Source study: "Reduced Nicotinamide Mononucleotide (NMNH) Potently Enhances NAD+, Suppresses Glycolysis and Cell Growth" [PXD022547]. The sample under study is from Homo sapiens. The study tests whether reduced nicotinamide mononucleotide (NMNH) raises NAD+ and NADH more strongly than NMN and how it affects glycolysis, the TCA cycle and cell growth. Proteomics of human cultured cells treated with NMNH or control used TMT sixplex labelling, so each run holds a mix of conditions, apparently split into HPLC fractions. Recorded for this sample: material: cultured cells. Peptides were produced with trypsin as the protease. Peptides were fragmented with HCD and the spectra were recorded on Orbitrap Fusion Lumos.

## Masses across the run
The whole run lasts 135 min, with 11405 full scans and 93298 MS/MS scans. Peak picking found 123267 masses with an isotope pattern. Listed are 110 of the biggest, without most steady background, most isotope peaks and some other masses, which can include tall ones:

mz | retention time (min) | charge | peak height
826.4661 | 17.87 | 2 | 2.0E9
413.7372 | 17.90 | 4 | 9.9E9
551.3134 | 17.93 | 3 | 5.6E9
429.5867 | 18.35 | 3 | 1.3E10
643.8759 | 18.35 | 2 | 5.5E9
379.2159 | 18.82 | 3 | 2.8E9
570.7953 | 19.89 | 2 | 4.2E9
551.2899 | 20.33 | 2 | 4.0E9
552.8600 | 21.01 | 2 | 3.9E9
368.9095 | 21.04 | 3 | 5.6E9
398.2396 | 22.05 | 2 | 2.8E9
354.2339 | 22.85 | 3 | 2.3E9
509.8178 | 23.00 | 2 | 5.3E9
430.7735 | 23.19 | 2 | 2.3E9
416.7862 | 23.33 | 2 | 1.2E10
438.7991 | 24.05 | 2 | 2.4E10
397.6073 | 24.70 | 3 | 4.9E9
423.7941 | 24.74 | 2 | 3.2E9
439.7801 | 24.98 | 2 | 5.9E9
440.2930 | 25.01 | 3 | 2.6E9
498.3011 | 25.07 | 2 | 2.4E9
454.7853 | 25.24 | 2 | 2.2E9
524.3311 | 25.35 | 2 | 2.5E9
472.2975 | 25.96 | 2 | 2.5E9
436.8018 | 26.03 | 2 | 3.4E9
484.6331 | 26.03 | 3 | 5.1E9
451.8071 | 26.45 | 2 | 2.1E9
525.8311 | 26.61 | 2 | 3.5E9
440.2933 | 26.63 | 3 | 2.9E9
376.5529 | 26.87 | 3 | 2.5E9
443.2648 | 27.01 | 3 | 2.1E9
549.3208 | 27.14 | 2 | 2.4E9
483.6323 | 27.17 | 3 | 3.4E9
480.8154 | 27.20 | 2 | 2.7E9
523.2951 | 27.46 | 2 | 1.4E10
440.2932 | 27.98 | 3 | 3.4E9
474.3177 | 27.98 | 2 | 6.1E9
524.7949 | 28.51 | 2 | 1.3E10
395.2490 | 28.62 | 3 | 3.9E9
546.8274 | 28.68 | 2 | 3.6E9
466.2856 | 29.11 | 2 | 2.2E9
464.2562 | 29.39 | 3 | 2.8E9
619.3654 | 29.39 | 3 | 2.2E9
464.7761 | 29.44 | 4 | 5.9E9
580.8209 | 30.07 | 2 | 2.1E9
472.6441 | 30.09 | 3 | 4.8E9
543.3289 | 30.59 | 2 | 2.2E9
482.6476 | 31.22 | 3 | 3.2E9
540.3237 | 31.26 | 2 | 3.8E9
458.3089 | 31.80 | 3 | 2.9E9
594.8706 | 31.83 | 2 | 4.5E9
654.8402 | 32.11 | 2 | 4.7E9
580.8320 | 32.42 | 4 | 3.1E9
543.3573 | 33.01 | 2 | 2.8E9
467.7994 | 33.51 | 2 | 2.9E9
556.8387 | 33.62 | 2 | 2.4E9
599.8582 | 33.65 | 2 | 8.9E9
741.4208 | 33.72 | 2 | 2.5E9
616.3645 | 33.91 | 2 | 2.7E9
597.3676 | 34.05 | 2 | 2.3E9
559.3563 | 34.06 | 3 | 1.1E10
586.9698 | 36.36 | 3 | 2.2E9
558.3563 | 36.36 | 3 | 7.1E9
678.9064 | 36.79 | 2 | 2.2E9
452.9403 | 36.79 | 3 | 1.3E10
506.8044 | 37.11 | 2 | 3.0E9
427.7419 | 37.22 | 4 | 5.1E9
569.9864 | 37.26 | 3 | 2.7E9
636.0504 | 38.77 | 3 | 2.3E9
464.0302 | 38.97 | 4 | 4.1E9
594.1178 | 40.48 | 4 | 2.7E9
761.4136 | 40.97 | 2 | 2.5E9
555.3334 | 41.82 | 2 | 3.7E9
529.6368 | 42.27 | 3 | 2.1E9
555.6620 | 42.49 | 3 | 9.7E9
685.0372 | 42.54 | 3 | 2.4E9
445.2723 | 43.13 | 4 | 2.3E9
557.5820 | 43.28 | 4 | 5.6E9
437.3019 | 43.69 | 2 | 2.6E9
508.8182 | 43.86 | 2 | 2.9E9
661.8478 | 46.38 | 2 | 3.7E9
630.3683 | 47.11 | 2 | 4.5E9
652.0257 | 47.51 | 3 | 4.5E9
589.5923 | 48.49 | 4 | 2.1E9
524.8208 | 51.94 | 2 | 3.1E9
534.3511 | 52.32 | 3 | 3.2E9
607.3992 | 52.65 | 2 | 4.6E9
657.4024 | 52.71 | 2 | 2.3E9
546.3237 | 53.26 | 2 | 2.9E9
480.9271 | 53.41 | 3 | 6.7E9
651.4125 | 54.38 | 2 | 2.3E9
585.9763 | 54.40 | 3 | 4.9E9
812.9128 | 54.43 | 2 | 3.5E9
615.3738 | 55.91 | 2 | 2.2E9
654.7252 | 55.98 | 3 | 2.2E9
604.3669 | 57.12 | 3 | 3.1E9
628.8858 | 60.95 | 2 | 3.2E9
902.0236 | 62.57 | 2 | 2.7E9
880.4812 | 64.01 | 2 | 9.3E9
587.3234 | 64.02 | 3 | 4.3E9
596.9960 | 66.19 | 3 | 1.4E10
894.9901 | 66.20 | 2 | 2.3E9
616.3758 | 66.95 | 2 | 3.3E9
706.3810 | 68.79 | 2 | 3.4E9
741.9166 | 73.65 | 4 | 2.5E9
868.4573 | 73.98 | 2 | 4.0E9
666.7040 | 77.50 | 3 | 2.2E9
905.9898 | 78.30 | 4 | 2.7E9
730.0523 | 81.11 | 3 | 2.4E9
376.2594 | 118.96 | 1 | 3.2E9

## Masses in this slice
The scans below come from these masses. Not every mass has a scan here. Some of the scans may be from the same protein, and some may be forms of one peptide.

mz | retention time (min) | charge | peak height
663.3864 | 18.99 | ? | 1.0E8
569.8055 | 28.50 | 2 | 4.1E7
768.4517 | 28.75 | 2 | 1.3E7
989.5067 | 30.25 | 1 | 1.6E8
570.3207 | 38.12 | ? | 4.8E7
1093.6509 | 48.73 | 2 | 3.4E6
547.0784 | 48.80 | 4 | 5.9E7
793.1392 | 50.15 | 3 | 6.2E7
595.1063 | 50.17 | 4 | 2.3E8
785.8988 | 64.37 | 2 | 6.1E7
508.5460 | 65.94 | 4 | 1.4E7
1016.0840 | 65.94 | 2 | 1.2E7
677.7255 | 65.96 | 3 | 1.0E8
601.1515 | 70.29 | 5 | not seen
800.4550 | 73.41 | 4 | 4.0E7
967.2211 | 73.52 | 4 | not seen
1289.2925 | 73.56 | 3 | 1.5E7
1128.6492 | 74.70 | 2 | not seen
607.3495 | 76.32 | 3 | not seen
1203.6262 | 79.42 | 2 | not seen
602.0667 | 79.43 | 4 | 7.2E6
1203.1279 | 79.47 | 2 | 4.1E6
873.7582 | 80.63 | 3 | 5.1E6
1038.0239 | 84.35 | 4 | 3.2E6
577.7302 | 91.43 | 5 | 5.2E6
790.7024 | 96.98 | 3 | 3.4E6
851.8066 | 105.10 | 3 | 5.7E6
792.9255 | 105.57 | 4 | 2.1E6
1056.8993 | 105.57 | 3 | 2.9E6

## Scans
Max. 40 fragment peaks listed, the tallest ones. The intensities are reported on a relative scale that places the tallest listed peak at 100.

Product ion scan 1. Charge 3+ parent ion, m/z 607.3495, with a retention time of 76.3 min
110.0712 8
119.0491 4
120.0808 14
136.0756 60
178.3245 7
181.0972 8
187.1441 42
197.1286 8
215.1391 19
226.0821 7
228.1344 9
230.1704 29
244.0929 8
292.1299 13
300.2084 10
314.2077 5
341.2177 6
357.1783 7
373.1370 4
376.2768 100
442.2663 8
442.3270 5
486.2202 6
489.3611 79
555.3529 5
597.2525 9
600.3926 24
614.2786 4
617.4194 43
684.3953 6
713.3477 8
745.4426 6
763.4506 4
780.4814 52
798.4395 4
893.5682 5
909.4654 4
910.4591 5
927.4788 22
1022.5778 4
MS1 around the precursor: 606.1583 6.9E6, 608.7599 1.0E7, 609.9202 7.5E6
Best candidate: TIVQLENEIYQIK(tmt)
Confidence: high, 99%
Source protein: Pre-mRNA-splicing factor SPF27 (BCAS2, O75934)
Labelled peaks:
376.2768	y_1
489.3611	y_2
136.0756	imm Y
780.4814	y_4
617.4194	y_3
187.1441	a_2
230.1704	whole tag
600.3926	y_3-NH3
927.4788	b_8
215.1391	b_2
292.1299	YQ internal
228.1344	VQ internal
197.1286	b_2-H2O
442.2663	b_4
244.0929	EN internal
357.1783	LEN internal
226.0821	EN-H2O internal
486.2202	LENE internal
341.2177	IVQ internal
684.3953	b_6
893.5682	y_5
314.2077	b_3
910.4591	b_8-NH3
555.3529	b_5
798.4395	b_7
763.4506	y_4-NH3
909.4654	b_8-H2O
373.1370	ENE internal

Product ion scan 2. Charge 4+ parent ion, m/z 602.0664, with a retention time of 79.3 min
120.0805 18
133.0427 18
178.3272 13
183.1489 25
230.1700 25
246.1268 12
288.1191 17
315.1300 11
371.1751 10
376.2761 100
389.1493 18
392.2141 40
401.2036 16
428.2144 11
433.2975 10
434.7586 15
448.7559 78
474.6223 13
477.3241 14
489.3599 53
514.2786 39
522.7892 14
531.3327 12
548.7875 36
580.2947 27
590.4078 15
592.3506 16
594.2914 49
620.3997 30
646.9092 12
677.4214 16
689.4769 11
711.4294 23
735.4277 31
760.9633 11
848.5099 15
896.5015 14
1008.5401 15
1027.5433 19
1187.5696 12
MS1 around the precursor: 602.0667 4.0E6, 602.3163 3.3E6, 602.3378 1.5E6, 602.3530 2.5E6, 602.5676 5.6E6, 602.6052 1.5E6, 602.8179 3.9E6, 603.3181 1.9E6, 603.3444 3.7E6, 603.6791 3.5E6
Best candidate: (tmt)-SLHSELMC(cam)PIC(cam)LDMLK(tmt)
Confidence: high, 99%
Source protein: E3 ubiquitin-protein ligase RING1 (RING1, Q06587) (or a close relative)
Labelled peaks:
376.2761	y_1
448.7559	b_6^2+
489.3599	y_2
594.2914	b_8^2+
392.2141	b_5^2+
514.2786	b_7^2+
735.4277	y_4
620.3997	y_3
230.1700	whole tag
1027.5433	b_7
133.0427	imm C(cam)
389.1493	C(cam)LD internal
1008.5401	y_6
848.5099	y_5
896.5015	b_6
1187.5696	b_8
371.1751	C(cam)PI internal

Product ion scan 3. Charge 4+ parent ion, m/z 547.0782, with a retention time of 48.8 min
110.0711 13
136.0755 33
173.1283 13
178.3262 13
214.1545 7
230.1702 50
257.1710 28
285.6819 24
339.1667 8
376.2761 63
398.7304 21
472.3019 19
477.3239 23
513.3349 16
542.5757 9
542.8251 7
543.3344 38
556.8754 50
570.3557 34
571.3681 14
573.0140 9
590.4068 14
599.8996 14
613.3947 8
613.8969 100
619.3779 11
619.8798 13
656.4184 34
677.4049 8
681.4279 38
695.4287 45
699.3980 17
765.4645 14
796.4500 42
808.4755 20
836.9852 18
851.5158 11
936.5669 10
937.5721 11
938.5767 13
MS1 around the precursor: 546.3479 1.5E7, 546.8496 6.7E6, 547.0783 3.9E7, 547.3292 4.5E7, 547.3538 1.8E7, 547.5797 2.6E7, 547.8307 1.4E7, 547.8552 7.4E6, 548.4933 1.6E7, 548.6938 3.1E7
Best candidate: (tmt)-IEAIVK(tmt)NYPEGHK(tmt)
Confidence: high, 99%
Source protein: NADH dehydrogenase [ubiquinone] flavoprotein 2, mitochondrial (NDUFV2, P19404)
Labelled peaks:
613.8969	b_7^2+
376.2761	y_1
230.1702	whole tag
556.8754	b_6^2+
695.4287	b_8^2+
796.4500	y_5
543.3344	b_3
656.4184	b_4
570.3557	y_3
136.0755	imm Y
257.1710	y_2^2+
285.6819	y_3^2+
398.7304	y_5^2+
808.4755	b_10^2+
472.3019	b_2
836.9852	b_11^2+
699.3980	y_4
513.3349	y_2
110.0711	imm H
542.5757	prec-H2O^4+
542.8251	prec-NH3^4+

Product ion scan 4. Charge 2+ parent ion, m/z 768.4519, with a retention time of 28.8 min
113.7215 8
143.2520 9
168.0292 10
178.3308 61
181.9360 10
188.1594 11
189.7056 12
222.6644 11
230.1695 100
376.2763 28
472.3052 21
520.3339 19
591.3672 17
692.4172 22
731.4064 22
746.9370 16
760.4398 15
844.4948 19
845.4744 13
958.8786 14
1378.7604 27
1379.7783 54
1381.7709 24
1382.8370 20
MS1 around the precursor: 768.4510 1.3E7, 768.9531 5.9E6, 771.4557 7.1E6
Best candidate: K(tmt)NMQLTAGSK(tmt)
Confidence: fairly high, 90%
Runners-up: (tmt)-KNMQLTAGSK(tmt) [very low, 5%]
The doubt is over which residue is modified.
Source protein: Pre-mRNA-splicing factor SPF27 (BCAS2, O75934)
Labelled peaks under the best match:
230.1695	whole tag
376.2763	y_1
731.4064	b_4
692.4172	y_5
472.3052	b_2
520.3339	y_3
844.4948	b_5
591.3672	y_4

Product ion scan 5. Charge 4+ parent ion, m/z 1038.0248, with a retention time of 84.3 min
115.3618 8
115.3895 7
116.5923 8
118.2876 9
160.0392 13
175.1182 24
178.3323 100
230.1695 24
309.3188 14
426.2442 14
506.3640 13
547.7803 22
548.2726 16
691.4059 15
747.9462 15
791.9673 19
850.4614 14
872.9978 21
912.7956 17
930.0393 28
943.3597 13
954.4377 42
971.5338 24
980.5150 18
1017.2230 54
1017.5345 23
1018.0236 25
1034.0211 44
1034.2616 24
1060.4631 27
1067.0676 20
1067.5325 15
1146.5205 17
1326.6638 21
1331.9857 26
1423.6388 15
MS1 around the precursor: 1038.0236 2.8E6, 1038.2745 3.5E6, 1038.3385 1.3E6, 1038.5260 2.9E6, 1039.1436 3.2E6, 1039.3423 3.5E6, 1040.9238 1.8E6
Best candidate: (tmt)-YRPTK(tmt)NYLSYLTAPDYSAFETDIMRNEFER
Confidence: fairly high, 90%
Source protein: Pre-mRNA-splicing factor SPF27 (BCAS2, O75934)
Labelled peaks:
954.4377	y_15^2+
1060.4631	y_17^2+
230.1695	whole tag
175.1182	y_1
547.7803	y_8^2+
872.9978	b_10^2+
1146.5205	y_19^2+
691.4059	b_7^2+
747.9462	b_8^2+

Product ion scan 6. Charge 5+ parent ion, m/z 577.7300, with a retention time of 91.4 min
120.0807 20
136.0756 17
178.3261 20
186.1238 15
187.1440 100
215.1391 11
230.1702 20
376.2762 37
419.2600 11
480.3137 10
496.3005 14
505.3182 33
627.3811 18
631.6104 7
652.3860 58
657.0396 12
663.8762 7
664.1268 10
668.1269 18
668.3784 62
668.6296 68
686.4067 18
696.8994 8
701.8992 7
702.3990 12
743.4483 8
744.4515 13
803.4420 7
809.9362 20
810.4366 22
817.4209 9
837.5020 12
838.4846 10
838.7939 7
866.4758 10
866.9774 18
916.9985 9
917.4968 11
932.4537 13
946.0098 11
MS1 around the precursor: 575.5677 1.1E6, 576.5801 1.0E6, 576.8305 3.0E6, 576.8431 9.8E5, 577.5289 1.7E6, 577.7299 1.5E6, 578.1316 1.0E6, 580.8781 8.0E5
Best candidate: LAGSLVTQAPISARAGPVYSHTLAFK(tmt)
Confidence: low, 60%
Runners-up: (tmt)-RYQPFSVHK(tmt)SSTSYRPQK(tmt) selected as M+1 [very low, 10%]
More than one sequence is compatible with the scan.
Source protein: TELO2-interacting protein 1 homolog (TTI1, O43156), if the peptide is right
Labelled peaks under the best match:
376.2762	y_1
120.0807	imm F
230.1702	whole tag
136.0756	imm Y
917.4968	y_15^2+
838.4846	y_13^2+

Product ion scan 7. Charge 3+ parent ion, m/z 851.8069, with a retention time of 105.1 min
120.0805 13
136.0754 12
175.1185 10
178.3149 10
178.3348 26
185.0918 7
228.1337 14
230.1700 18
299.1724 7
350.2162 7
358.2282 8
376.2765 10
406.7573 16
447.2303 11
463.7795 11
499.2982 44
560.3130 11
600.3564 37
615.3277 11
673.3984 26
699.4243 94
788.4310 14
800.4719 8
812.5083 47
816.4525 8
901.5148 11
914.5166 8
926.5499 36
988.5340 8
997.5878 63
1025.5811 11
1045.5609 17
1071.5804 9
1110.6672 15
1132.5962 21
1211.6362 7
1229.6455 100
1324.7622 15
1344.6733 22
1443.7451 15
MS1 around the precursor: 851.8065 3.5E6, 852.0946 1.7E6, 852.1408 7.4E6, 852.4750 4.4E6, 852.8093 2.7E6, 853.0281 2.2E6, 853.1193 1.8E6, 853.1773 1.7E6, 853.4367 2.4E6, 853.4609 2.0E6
Best candidate: (tmt)-QLEVINAIVDPSGSLDLLTGNR
Confidence: high, 99%
Source protein: Centrosomal protein of 170 kDa protein B (CEP170B, Q9Y4F5)
Labelled peaks:
1229.6455	y_12
699.4243	b_4
997.5878	b_7
812.5083	b_5
600.3564	b_3
926.5499	b_6
673.3984	y_6
1344.6733	y_13
1132.5962	y_11
230.1700	whole tag
1045.5609	y_10
1443.7451	y_14
1110.6672	b_8
1324.7622	b_10
228.1337	IN internal
788.4310	y_7
615.3277	y_12^2+
560.3130	y_5
901.5148	y_8
447.2303	y_4
175.1185	y_1
358.2282	b_1
988.5340	y_9
1211.6362	y_12-H2O
299.1724	INA internal
185.0918	PS internal

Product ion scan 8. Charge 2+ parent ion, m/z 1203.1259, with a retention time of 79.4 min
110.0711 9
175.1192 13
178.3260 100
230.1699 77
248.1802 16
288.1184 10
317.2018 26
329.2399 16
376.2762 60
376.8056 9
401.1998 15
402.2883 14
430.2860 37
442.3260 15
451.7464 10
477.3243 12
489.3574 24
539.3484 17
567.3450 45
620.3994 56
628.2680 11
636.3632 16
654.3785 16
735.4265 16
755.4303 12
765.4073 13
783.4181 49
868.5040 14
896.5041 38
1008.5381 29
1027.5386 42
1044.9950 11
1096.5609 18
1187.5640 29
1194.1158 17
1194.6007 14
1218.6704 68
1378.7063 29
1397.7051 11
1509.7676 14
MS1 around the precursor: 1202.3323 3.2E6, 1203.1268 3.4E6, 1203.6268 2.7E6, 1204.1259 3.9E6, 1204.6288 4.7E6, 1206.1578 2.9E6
The same neutral mass as scan 2, at another charge and at about the same time. Recurring here: that scan's b_6, b_7, b_8, y_1, y_2, y_3, y_4 and y_6.
Best candidate: (tmt)-SLHSELMC(cam)PIC(cam)LDMLK(tmt)
Confidence: high, 99%
Source protein: E3 ubiquitin-protein ligase RING1 (RING1, Q06587) (or a close relative)
Labelled peaks:
230.1699	whole tag
1218.6704	y_8
376.2762	y_1
620.3994	y_3
783.4181	b_5
567.3450	b_3
1027.5386	b_7
896.5041	b_6
430.2860	b_2
1008.5381	y_6
1378.7063	y_9
1187.5640	b_8
317.2018	b_1
489.3574	y_2
539.3484	a_3
1194.1158	prec-H2O^2+
636.3632	b_4-H2O
735.4265	y_4
654.3785	b_4
868.5040	a_6
1194.6007	prec-NH3^2+
1509.7676	y_10
402.2883	a_2
765.4073	b_5-H2O
1397.7051	b_10
110.0711	imm H

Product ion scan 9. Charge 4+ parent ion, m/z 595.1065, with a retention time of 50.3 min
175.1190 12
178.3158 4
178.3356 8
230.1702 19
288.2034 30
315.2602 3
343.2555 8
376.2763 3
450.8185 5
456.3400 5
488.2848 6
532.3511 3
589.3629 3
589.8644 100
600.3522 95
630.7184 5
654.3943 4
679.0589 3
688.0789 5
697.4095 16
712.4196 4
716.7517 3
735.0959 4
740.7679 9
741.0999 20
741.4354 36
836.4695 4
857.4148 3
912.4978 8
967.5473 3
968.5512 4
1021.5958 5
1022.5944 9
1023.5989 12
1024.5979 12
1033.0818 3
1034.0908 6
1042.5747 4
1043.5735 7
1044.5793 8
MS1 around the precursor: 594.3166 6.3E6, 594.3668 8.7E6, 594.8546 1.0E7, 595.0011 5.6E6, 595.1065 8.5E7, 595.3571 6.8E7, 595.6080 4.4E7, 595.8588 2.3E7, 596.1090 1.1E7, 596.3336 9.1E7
Best candidate: (tmt)-LLSK(tmt)YDPQK(tmt)EAELR
Confidence: high, 99%
Source protein: Calponin-2 (CNN2, Q99439)
Labelled peaks:
589.8644	b_6^2+
600.3522	y_8^2+
288.2034	y_2
230.1702	whole tag
697.4095	b_12^3+
175.1190	y_1
912.4978	PQK(tmt)EAE internal
343.2555	b_1
488.2848	y_4
630.7184	b_10^3+
450.8185	b_4^2+
456.3400	b_2
654.3943	b_11^3+
712.4196	PQK(tmt)E internal
679.0589	y_13^3+
315.2602	a_1
532.3511	b_5^2+

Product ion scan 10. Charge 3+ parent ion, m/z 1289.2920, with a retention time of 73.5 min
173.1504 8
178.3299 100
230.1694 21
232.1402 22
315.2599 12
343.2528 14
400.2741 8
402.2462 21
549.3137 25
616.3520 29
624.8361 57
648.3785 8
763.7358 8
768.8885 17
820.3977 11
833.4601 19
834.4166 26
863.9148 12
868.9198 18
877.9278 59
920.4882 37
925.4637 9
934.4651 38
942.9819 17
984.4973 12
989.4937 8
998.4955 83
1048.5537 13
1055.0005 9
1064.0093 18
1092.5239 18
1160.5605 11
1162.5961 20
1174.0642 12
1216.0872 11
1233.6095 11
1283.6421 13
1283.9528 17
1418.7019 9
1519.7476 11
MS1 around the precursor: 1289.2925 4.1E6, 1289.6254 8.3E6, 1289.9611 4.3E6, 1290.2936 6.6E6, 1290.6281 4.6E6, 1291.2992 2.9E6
Best candidate: (tmt)-LGTDK(tmt)C(cam)DNSSMSLQMGYTQGANQSGQVFGLGR
Confidence: high, 99%
Source protein: Calponin-2 (CNN2, Q99439)
Labelled peaks:
998.4955	b_14^2+
877.9278	b_12^2+
624.8361	b_7^2+
934.4651	b_13^2+
920.4882	y_9
616.3520	b_4
834.4166	b_11^2+
549.3137	y_5
232.1402	y_2
402.2462	y_4
230.1694	whole tag
1162.5961	y_11
833.4601	y_8
1092.5239	b_16^2+
868.9198	b_12-H2O^2+
1064.0093	b_15^2+
768.8885	b_10^2+
343.2528	b_1
1048.5537	y_10
315.2599	a_1
1174.0642	b_17^2+
1216.0872	b_18-NH3^2+
1519.7476	y_15
925.4637	b_13-H2O^2+
1055.0005	b_15-H2O^2+
1418.7019	y_14
989.4937	b_14-H2O^2+
400.2741	b_2
648.3785	y_6

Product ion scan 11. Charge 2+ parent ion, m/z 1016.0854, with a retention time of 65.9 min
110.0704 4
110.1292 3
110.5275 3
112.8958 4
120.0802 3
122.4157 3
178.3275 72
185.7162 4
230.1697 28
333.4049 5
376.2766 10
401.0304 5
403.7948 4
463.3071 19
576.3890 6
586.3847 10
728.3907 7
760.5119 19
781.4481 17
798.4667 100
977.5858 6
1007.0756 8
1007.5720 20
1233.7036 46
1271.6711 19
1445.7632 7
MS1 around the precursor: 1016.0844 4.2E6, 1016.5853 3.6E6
Best candidate: (tmt)-SLRPDPNFDALISK(tmt)
Confidence: fairly high, 90%
Source protein: E3 ubiquitin-protein ligase RING1 (RING1, Q06587) (or a close relative)
Labelled peaks:
798.4667	b_5
1233.7036	y_9
230.1697	whole tag
1007.5720	prec-NH3^2+
760.5119	y_5
1271.6711	b_9
463.3071	y_2
781.4481	b_5-NH3
376.2766	y_1
586.3847	b_3
1007.0756	prec-H2O^2+
728.3907	b_11^2+
1445.7632	y_11
576.3890	y_3
120.0802	imm F

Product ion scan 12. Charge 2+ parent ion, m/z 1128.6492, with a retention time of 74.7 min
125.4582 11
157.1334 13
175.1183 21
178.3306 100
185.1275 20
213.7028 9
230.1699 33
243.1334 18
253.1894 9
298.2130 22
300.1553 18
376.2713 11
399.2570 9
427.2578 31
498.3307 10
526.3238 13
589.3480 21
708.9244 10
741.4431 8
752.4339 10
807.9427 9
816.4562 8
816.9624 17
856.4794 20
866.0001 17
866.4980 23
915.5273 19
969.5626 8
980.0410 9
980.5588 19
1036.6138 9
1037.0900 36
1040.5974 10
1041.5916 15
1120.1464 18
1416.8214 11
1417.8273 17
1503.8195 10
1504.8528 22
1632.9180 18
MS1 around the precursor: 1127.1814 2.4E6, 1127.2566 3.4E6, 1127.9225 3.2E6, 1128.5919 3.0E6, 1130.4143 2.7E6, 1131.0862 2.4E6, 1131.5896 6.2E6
Best candidate: ALLEVVQSGGK(tmt)NIELAVMR
Confidence: high, 99%
Source protein: Proteasome subunit alpha type-7 (PSMA7, O14818)
Labelled peaks:
230.1699	whole tag
427.2578	b_4
866.4980	y_14^2+ isotope
298.2130	b_3
175.1183	y_1
589.3480	y_5
185.1275	b_2
915.5273	y_15^2+
1120.1464	prec-NH3^2+
1417.8273	y_11 isotope
866.0001	y_14^2+
1041.5916	b_18^2+
157.1334	a_2
526.3238	b_5
1416.8214	y_11
752.4339	y_12^2+
498.3307	a_5
708.9244	y_11^2+
980.0410	y_16^2+
399.2570	a_4
807.9427	y_13-NH3^2+
816.4562	y_13^2+

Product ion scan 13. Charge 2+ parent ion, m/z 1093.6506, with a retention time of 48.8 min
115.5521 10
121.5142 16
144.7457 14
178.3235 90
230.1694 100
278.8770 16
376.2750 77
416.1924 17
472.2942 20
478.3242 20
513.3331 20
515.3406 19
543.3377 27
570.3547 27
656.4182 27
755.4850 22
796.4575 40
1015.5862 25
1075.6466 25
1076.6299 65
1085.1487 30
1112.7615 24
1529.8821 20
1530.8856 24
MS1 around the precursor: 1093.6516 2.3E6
Best candidate: (tmt)-IEAIVK(tmt)NYPEGHK(tmt) selected as M+1
Confidence: high, 99%
Source protein: NADH dehydrogenase [ubiquinone] flavoprotein 2, mitochondrial (NDUFV2, P19404)
Labelled peaks:
230.1694	whole tag
376.2750	y_1
796.4575	y_5
543.3377	b_3
570.3547	y_3
656.4182	b_4
1530.8856	y_9 isotope
755.4850	b_5
513.3331	y_2
472.2942	b_2
1529.8821	y_9
515.3406	a_3

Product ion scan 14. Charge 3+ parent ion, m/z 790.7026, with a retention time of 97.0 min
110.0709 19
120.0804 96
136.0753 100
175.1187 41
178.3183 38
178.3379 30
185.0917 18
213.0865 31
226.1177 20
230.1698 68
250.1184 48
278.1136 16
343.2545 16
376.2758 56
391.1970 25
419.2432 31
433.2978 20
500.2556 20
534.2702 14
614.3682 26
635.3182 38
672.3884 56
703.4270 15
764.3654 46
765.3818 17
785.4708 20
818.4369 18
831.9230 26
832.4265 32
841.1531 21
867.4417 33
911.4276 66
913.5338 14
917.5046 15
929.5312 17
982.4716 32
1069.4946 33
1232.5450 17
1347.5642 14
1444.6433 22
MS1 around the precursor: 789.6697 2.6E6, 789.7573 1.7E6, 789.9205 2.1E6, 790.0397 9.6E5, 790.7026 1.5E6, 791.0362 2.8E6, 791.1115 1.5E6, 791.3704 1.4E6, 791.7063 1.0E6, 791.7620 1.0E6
Best candidate: NYLSYLTAPDYSAFETDIMR
Confidence: high, 99%
Source protein: Pre-mRNA-splicing factor SPF27 (BCAS2, O75934)
Labelled peaks:
136.0753	imm Y
120.0804	imm F
911.4276	y_7
250.1184	a_2
764.3654	y_6
175.1187	y_1
635.3182	y_5
1069.4946	y_9
982.4716	y_8
419.2432	y_3
213.0865	PD internal
391.1970	b_3
1444.6433	y_12
185.0917	PD-CO internal
278.1136	b_2
534.2702	y_4

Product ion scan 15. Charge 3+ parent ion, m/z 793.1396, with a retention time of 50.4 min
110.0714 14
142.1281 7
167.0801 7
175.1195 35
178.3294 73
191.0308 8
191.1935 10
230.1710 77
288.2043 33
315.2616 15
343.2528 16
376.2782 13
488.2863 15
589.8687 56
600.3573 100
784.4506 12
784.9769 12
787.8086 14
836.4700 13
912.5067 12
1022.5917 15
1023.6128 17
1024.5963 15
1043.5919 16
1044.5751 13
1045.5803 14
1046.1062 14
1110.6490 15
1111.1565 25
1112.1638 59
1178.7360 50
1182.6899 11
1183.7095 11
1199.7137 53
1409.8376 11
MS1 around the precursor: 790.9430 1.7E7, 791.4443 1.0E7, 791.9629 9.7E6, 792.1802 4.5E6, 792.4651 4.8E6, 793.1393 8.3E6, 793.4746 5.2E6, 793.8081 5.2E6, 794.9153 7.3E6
The same neutral mass as scan 9, in a different charge state and at about the same time. Recurring here: that scan's b_1, b_6^2+, y_1, y_2, y_4 and y_8^2+.
Best candidate: (tmt)-LLSK(tmt)YDPQK(tmt)EAELR
Confidence: fairly high, 90%
Source protein: Calponin-2 (CNN2, Q99439)
Labelled peaks:
600.3573	y_8^2+
230.1710	whole tag
589.8687	b_6^2+
1199.7137	y_8
1178.7360	b_6
175.1195	y_1
288.2043	y_2
343.2528	b_1
315.2616	a_1
488.2863	y_4
912.5067	PQK(tmt)EAE internal
1182.6899	y_8-NH3

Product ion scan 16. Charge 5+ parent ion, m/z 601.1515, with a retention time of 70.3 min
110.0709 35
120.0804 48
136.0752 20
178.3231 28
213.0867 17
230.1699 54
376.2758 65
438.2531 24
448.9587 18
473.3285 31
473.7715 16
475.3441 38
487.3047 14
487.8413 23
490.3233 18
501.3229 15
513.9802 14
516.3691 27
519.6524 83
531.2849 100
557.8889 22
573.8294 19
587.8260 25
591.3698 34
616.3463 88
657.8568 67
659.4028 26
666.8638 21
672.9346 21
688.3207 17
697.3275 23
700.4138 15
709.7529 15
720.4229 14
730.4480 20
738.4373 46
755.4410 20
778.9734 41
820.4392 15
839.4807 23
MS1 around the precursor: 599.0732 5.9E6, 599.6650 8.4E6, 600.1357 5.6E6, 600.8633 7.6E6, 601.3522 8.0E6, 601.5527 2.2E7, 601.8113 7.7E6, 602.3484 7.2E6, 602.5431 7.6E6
Best candidate: unidentified

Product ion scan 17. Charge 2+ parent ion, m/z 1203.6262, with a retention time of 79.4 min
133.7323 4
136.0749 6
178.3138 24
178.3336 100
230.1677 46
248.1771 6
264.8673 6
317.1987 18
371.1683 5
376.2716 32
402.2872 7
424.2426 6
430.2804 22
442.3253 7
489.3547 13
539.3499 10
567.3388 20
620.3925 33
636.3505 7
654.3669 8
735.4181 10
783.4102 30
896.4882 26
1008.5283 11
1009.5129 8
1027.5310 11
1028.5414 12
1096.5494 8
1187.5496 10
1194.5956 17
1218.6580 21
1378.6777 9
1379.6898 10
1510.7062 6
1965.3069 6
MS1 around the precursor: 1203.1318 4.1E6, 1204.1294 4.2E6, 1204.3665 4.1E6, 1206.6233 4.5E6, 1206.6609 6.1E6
Best candidate: (tmt)-SLHSELMC(cam)PIC(cam)LDMLK(tmt) selected as M+1
Confidence: high, 99%
Source protein: E3 ubiquitin-protein ligase RING1 (RING1, Q06587) (or a close relative)
Labelled peaks:
230.1677	whole tag
620.3925	y_3
376.2716	y_1
783.4102	b_5
896.4882	b_6
430.2804	b_2
1218.6580	y_8
567.3388	b_3
317.1987	b_1
1194.5956	prec-NH3^2+
489.3547	y_2
1028.5414	b_7 isotope
1008.5283	y_6
1027.5310	b_7
735.4181	y_4
1379.6898	b_10-H2O
1187.5496	b_8
654.3669	b_4
1009.5129	b_7-H2O
402.2872	a_2
371.1683	C(cam)PI internal

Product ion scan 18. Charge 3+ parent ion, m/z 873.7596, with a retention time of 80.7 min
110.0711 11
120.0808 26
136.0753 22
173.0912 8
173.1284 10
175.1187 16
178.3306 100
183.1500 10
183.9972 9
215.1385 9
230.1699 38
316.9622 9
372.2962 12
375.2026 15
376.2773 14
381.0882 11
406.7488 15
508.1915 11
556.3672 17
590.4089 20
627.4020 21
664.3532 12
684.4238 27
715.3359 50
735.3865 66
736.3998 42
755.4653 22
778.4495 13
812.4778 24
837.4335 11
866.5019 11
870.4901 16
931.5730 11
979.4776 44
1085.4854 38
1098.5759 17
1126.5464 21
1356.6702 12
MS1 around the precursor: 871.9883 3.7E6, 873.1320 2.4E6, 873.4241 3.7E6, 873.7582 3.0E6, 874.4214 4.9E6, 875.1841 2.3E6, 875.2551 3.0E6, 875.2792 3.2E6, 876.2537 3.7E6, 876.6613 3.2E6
Best candidate: (tmt)-LNVAGAGGGGDSGGGPGAATDGNFTAGLA selected as M+1
Confidence: fairly high, 90%
Source protein: Zinc finger and BTB domain-containing protein 7A (ZBTB7A, O95365)
Labelled peaks:
230.1699	whole tag
684.4238	b_5
120.0808	imm F
812.4778	b_7
755.4653	b_6
627.4020	b_4
1098.5759	b_11
556.3672	b_3
1356.6702	b_15

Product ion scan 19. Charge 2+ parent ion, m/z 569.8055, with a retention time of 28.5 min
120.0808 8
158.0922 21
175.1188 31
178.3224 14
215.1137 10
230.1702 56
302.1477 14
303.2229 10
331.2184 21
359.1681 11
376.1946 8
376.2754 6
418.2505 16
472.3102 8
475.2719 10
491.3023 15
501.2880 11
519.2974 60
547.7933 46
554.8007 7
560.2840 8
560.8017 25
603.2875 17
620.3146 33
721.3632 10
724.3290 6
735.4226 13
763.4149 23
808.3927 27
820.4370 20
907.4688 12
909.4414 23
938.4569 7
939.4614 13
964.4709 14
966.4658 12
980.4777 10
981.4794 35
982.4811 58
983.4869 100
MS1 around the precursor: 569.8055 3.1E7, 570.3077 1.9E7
Best candidate: (tmt)-TSTPFGSGR
Confidence: high, 99%
Source protein: M-phase-specific PLK1-interacting protein (MPLKIP, Q8TAP9)
Labelled peaks:
519.2974	b_3
230.1702	whole tag
620.3146	y_6
175.1188	y_1
808.3927	y_8
560.8017	prec-H2O^2+
763.4149	b_5
331.2184	b_1
158.0922	y_1-NH3
820.4370	b_6
603.2875	y_6-NH3
418.2505	b_2
491.3023	a_3
302.1477	y_3-NH3
735.4226	a_5
907.4688	b_7
501.2880	b_3-H2O
359.1681	y_4-NH3
303.2229	a_1
215.1137	y_2-NH3
721.3632	y_7
120.0808	imm F
376.1946	y_4

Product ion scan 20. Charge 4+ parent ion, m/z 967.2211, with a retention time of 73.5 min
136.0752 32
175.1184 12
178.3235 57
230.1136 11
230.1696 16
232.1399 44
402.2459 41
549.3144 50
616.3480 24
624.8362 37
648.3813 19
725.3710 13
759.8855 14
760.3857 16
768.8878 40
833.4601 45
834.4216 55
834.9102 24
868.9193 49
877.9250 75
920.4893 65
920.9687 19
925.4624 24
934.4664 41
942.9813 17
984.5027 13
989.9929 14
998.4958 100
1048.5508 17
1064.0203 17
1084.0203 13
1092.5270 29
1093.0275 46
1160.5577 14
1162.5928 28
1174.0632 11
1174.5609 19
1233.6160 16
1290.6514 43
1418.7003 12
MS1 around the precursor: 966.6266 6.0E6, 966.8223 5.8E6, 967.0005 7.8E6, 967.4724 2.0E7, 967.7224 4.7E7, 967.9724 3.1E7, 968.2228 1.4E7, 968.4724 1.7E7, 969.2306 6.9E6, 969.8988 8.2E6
The same neutral mass as scan 10, in a different charge state and at about the same time. Recurring here: that scan's y_4, y_5, y_6, y_8, y_9, y_10, y_11 and y_14.
Best candidate: (tmt)-LGTDK(tmt)C(cam)DNSSMSLQMGYTQGANQSGQVFGLGR
Confidence: high, 99%
Source protein: Calponin-2 (CNN2, Q99439)
Labelled peaks:
998.4958	b_14^2+
877.9250	b_12^2+
920.4893	y_9
549.3144	y_5
868.9193	b_12-H2O^2+
1093.0275	b_16^2+ isotope
833.4601	y_8
232.1399	y_2
1290.6514	y_13
402.2459	y_4
934.4664	b_13^2+
768.8878	b_10^2+
624.8362	b_7^2+
136.0752	imm Y
1092.5270	b_16^2+
1162.5928	y_11
925.4624	b_13-H2O^2+
616.3480	b_4
648.3813	y_6
1174.5609	b_17^2+ isotope
1048.5508	y_10
1064.0203	b_15^2+
230.1696	whole tag
760.3857	y_15^2+
759.8855	b_10-H2O^2+
725.3710	b_9^2+
1084.0203	b_16-NH3^2+
1418.7003	y_14
175.1184	y_1
1174.0632	b_17^2+
230.1136	TQ internal

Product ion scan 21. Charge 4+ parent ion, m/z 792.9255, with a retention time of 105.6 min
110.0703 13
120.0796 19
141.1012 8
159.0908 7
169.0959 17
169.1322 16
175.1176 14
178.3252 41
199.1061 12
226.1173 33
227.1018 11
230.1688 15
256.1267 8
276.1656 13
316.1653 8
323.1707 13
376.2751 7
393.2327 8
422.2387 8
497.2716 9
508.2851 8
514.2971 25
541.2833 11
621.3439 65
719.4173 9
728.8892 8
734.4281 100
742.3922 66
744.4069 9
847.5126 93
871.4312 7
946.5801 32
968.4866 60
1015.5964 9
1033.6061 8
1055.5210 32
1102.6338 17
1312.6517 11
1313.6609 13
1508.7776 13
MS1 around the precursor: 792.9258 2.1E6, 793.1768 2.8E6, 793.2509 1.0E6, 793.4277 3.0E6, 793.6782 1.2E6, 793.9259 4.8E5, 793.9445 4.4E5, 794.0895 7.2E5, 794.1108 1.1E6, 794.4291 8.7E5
Best candidate: (tmt)-YLDLLVSSPAFPQPVGSLSPEPMPLER
Confidence: high, 99%
Source protein: 2-(3-amino-3-carboxypropyl)histidine synthase subunit 2 (DPH2, Q9BQC3)
Labelled peaks:
734.4281	b_4
847.5126	b_5
742.3922	y_6
621.3439	b_3
968.4866	y_8
226.1173	PQ internal
1055.5210	y_9
946.5801	b_6
514.2971	y_4
120.0796	imm F
169.0959	PA internal
1102.6338	b_8-H2O
230.1688	whole tag
175.1176	y_1
1313.6609	y_12 isotope
323.1707	y_5^2+
1508.7776	y_14
199.1061	PE-CO internal
1312.6517	y_12
227.1018	PE internal
1015.5964	b_7-H2O
497.2716	y_4-NH3
141.1012	PA-CO internal
422.2387	PQPV internal
316.1653	PAF internal
256.1267	SPA internal
393.2327	b_1
1033.6061	b_7
871.4312	y_7

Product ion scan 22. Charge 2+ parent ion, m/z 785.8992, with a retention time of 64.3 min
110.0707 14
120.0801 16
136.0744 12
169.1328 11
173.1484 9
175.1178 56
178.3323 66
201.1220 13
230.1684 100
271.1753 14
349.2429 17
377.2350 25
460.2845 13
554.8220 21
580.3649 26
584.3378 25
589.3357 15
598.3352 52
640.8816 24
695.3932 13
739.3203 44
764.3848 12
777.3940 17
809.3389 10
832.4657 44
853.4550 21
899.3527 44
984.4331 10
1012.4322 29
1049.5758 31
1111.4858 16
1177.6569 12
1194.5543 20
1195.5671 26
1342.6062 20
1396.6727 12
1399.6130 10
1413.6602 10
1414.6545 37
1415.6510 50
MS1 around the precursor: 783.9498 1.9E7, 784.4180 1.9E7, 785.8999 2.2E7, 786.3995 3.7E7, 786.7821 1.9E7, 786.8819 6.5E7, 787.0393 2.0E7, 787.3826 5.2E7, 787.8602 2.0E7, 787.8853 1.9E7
Best candidate: (tmt)-FC(cam)SDC(cam)IVTALR
Confidence: high, 99%
Source protein: E3 ubiquitin-protein ligase RING1 (RING1, Q06587)
Labelled peaks:
230.1684	whole tag
175.1178	y_1
899.3527	b_5
832.4657	y_7
739.3203	b_4
1012.4322	b_6
1195.5671	y_10 isotope
377.2350	b_1
1194.5543	y_10
349.2429	a_1
120.0801	imm F
271.1753	y_2-NH3
460.2845	y_4
1396.6727	b_10

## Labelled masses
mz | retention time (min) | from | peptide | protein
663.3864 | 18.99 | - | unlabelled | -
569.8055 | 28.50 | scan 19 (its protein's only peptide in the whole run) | (tmt)-TSTPFGSGR | MPLKIP (rests on one peptide)
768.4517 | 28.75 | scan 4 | K(tmt)NMQLTAGSK(tmt) (site uncertain) | BCAS2
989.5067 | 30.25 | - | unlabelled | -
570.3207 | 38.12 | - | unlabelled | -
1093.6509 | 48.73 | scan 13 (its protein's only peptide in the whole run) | (tmt)-IEAIVK(tmt)NYPEGHK(tmt) selected as M+1 | NDUFV2 (rests on one peptide)
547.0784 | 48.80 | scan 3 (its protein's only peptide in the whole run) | (tmt)-IEAIVK(tmt)NYPEGHK(tmt) | NDUFV2 (rests on one peptide)
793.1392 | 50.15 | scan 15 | (tmt)-LLSK(tmt)YDPQK(tmt)EAELR | CNN2
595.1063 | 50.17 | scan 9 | (tmt)-LLSK(tmt)YDPQK(tmt)EAELR | CNN2
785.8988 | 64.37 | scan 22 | (tmt)-FC(cam)SDC(cam)IVTALR | RING1
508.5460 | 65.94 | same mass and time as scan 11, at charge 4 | (tmt)-SLRPDPNFDALISK(tmt) | RING1 (or a close relative)
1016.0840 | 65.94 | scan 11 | (tmt)-SLRPDPNFDALISK(tmt) | RING1 (or a close relative)
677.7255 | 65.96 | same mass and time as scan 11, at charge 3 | (tmt)-SLRPDPNFDALISK(tmt) | RING1 (or a close relative)
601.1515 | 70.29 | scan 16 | unlabelled | -
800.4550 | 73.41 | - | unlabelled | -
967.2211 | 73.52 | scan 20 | (tmt)-LGTDK(tmt)C(cam)DNSSMSLQMGYTQGANQSGQVFGLGR | CNN2
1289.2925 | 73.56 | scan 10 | (tmt)-LGTDK(tmt)C(cam)DNSSMSLQMGYTQGANQSGQVFGLGR | CNN2
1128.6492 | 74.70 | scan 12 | ALLEVVQSGGK(tmt)NIELAVMR | PSMA7
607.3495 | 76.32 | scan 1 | TIVQLENEIYQIK(tmt) | BCAS2
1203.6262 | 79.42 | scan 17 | (tmt)-SLHSELMC(cam)PIC(cam)LDMLK(tmt) selected as M+1 | RING1 (or a close relative)
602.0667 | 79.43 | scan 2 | (tmt)-SLHSELMC(cam)PIC(cam)LDMLK(tmt) | RING1 (or a close relative)
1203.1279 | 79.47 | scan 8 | (tmt)-SLHSELMC(cam)PIC(cam)LDMLK(tmt) | RING1 (or a close relative)
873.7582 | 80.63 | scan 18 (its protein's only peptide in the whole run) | (tmt)-LNVAGAGGGGDSGGGPGAATDGNFTAGLA selected as M+1 | ZBTB7A (rests on one peptide)
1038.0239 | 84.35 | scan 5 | (tmt)-YRPTK(tmt)NYLSYLTAPDYSAFETDIMRNEFER | BCAS2
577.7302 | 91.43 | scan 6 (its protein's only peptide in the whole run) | LAGSLVTQAPISARAGPVYSHTLAFK(tmt) (uncertain) | TTI1, if the peptide is right (rests on one peptide)
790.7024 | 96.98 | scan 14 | NYLSYLTAPDYSAFETDIMR | BCAS2
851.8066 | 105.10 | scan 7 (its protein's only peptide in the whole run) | (tmt)-QLEVINAIVDPSGSLDLLTGNR | CEP170B (rests on one peptide)
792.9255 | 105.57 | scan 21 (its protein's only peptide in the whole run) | (tmt)-YLDLLVSSPAFPQPVGSLSPEPMPLER | DPH2 (rests on one peptide)
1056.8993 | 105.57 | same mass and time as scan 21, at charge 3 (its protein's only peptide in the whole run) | (tmt)-YLDLLVSSPAFPQPVGSLSPEPMPLER | DPH2 (rests on one peptide)

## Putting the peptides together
- Scans 1, 4, 5 and 14: 4 peptides of Pre-mRNA-splicing factor SPF27 (BCAS2, O75934). These scans cover residues 43-72, 168-177 and 198-210 of its 225 residues.
- Scans 2, 8, 11, 17 and 22: 3 peptides of E3 ubiquitin-protein ligase RING1 (RING1, Q06587). These scans cover residues 41-56, 68-78 and 96-109 of its 406 residues. 2 of the peptides could also come from a close relative.
- Scans 9, 10, 15 and 20: 2 peptides of Calponin-2 (CNN2, Q99439). These scans cover residues 22-35 and 235-266 of its 309 residues.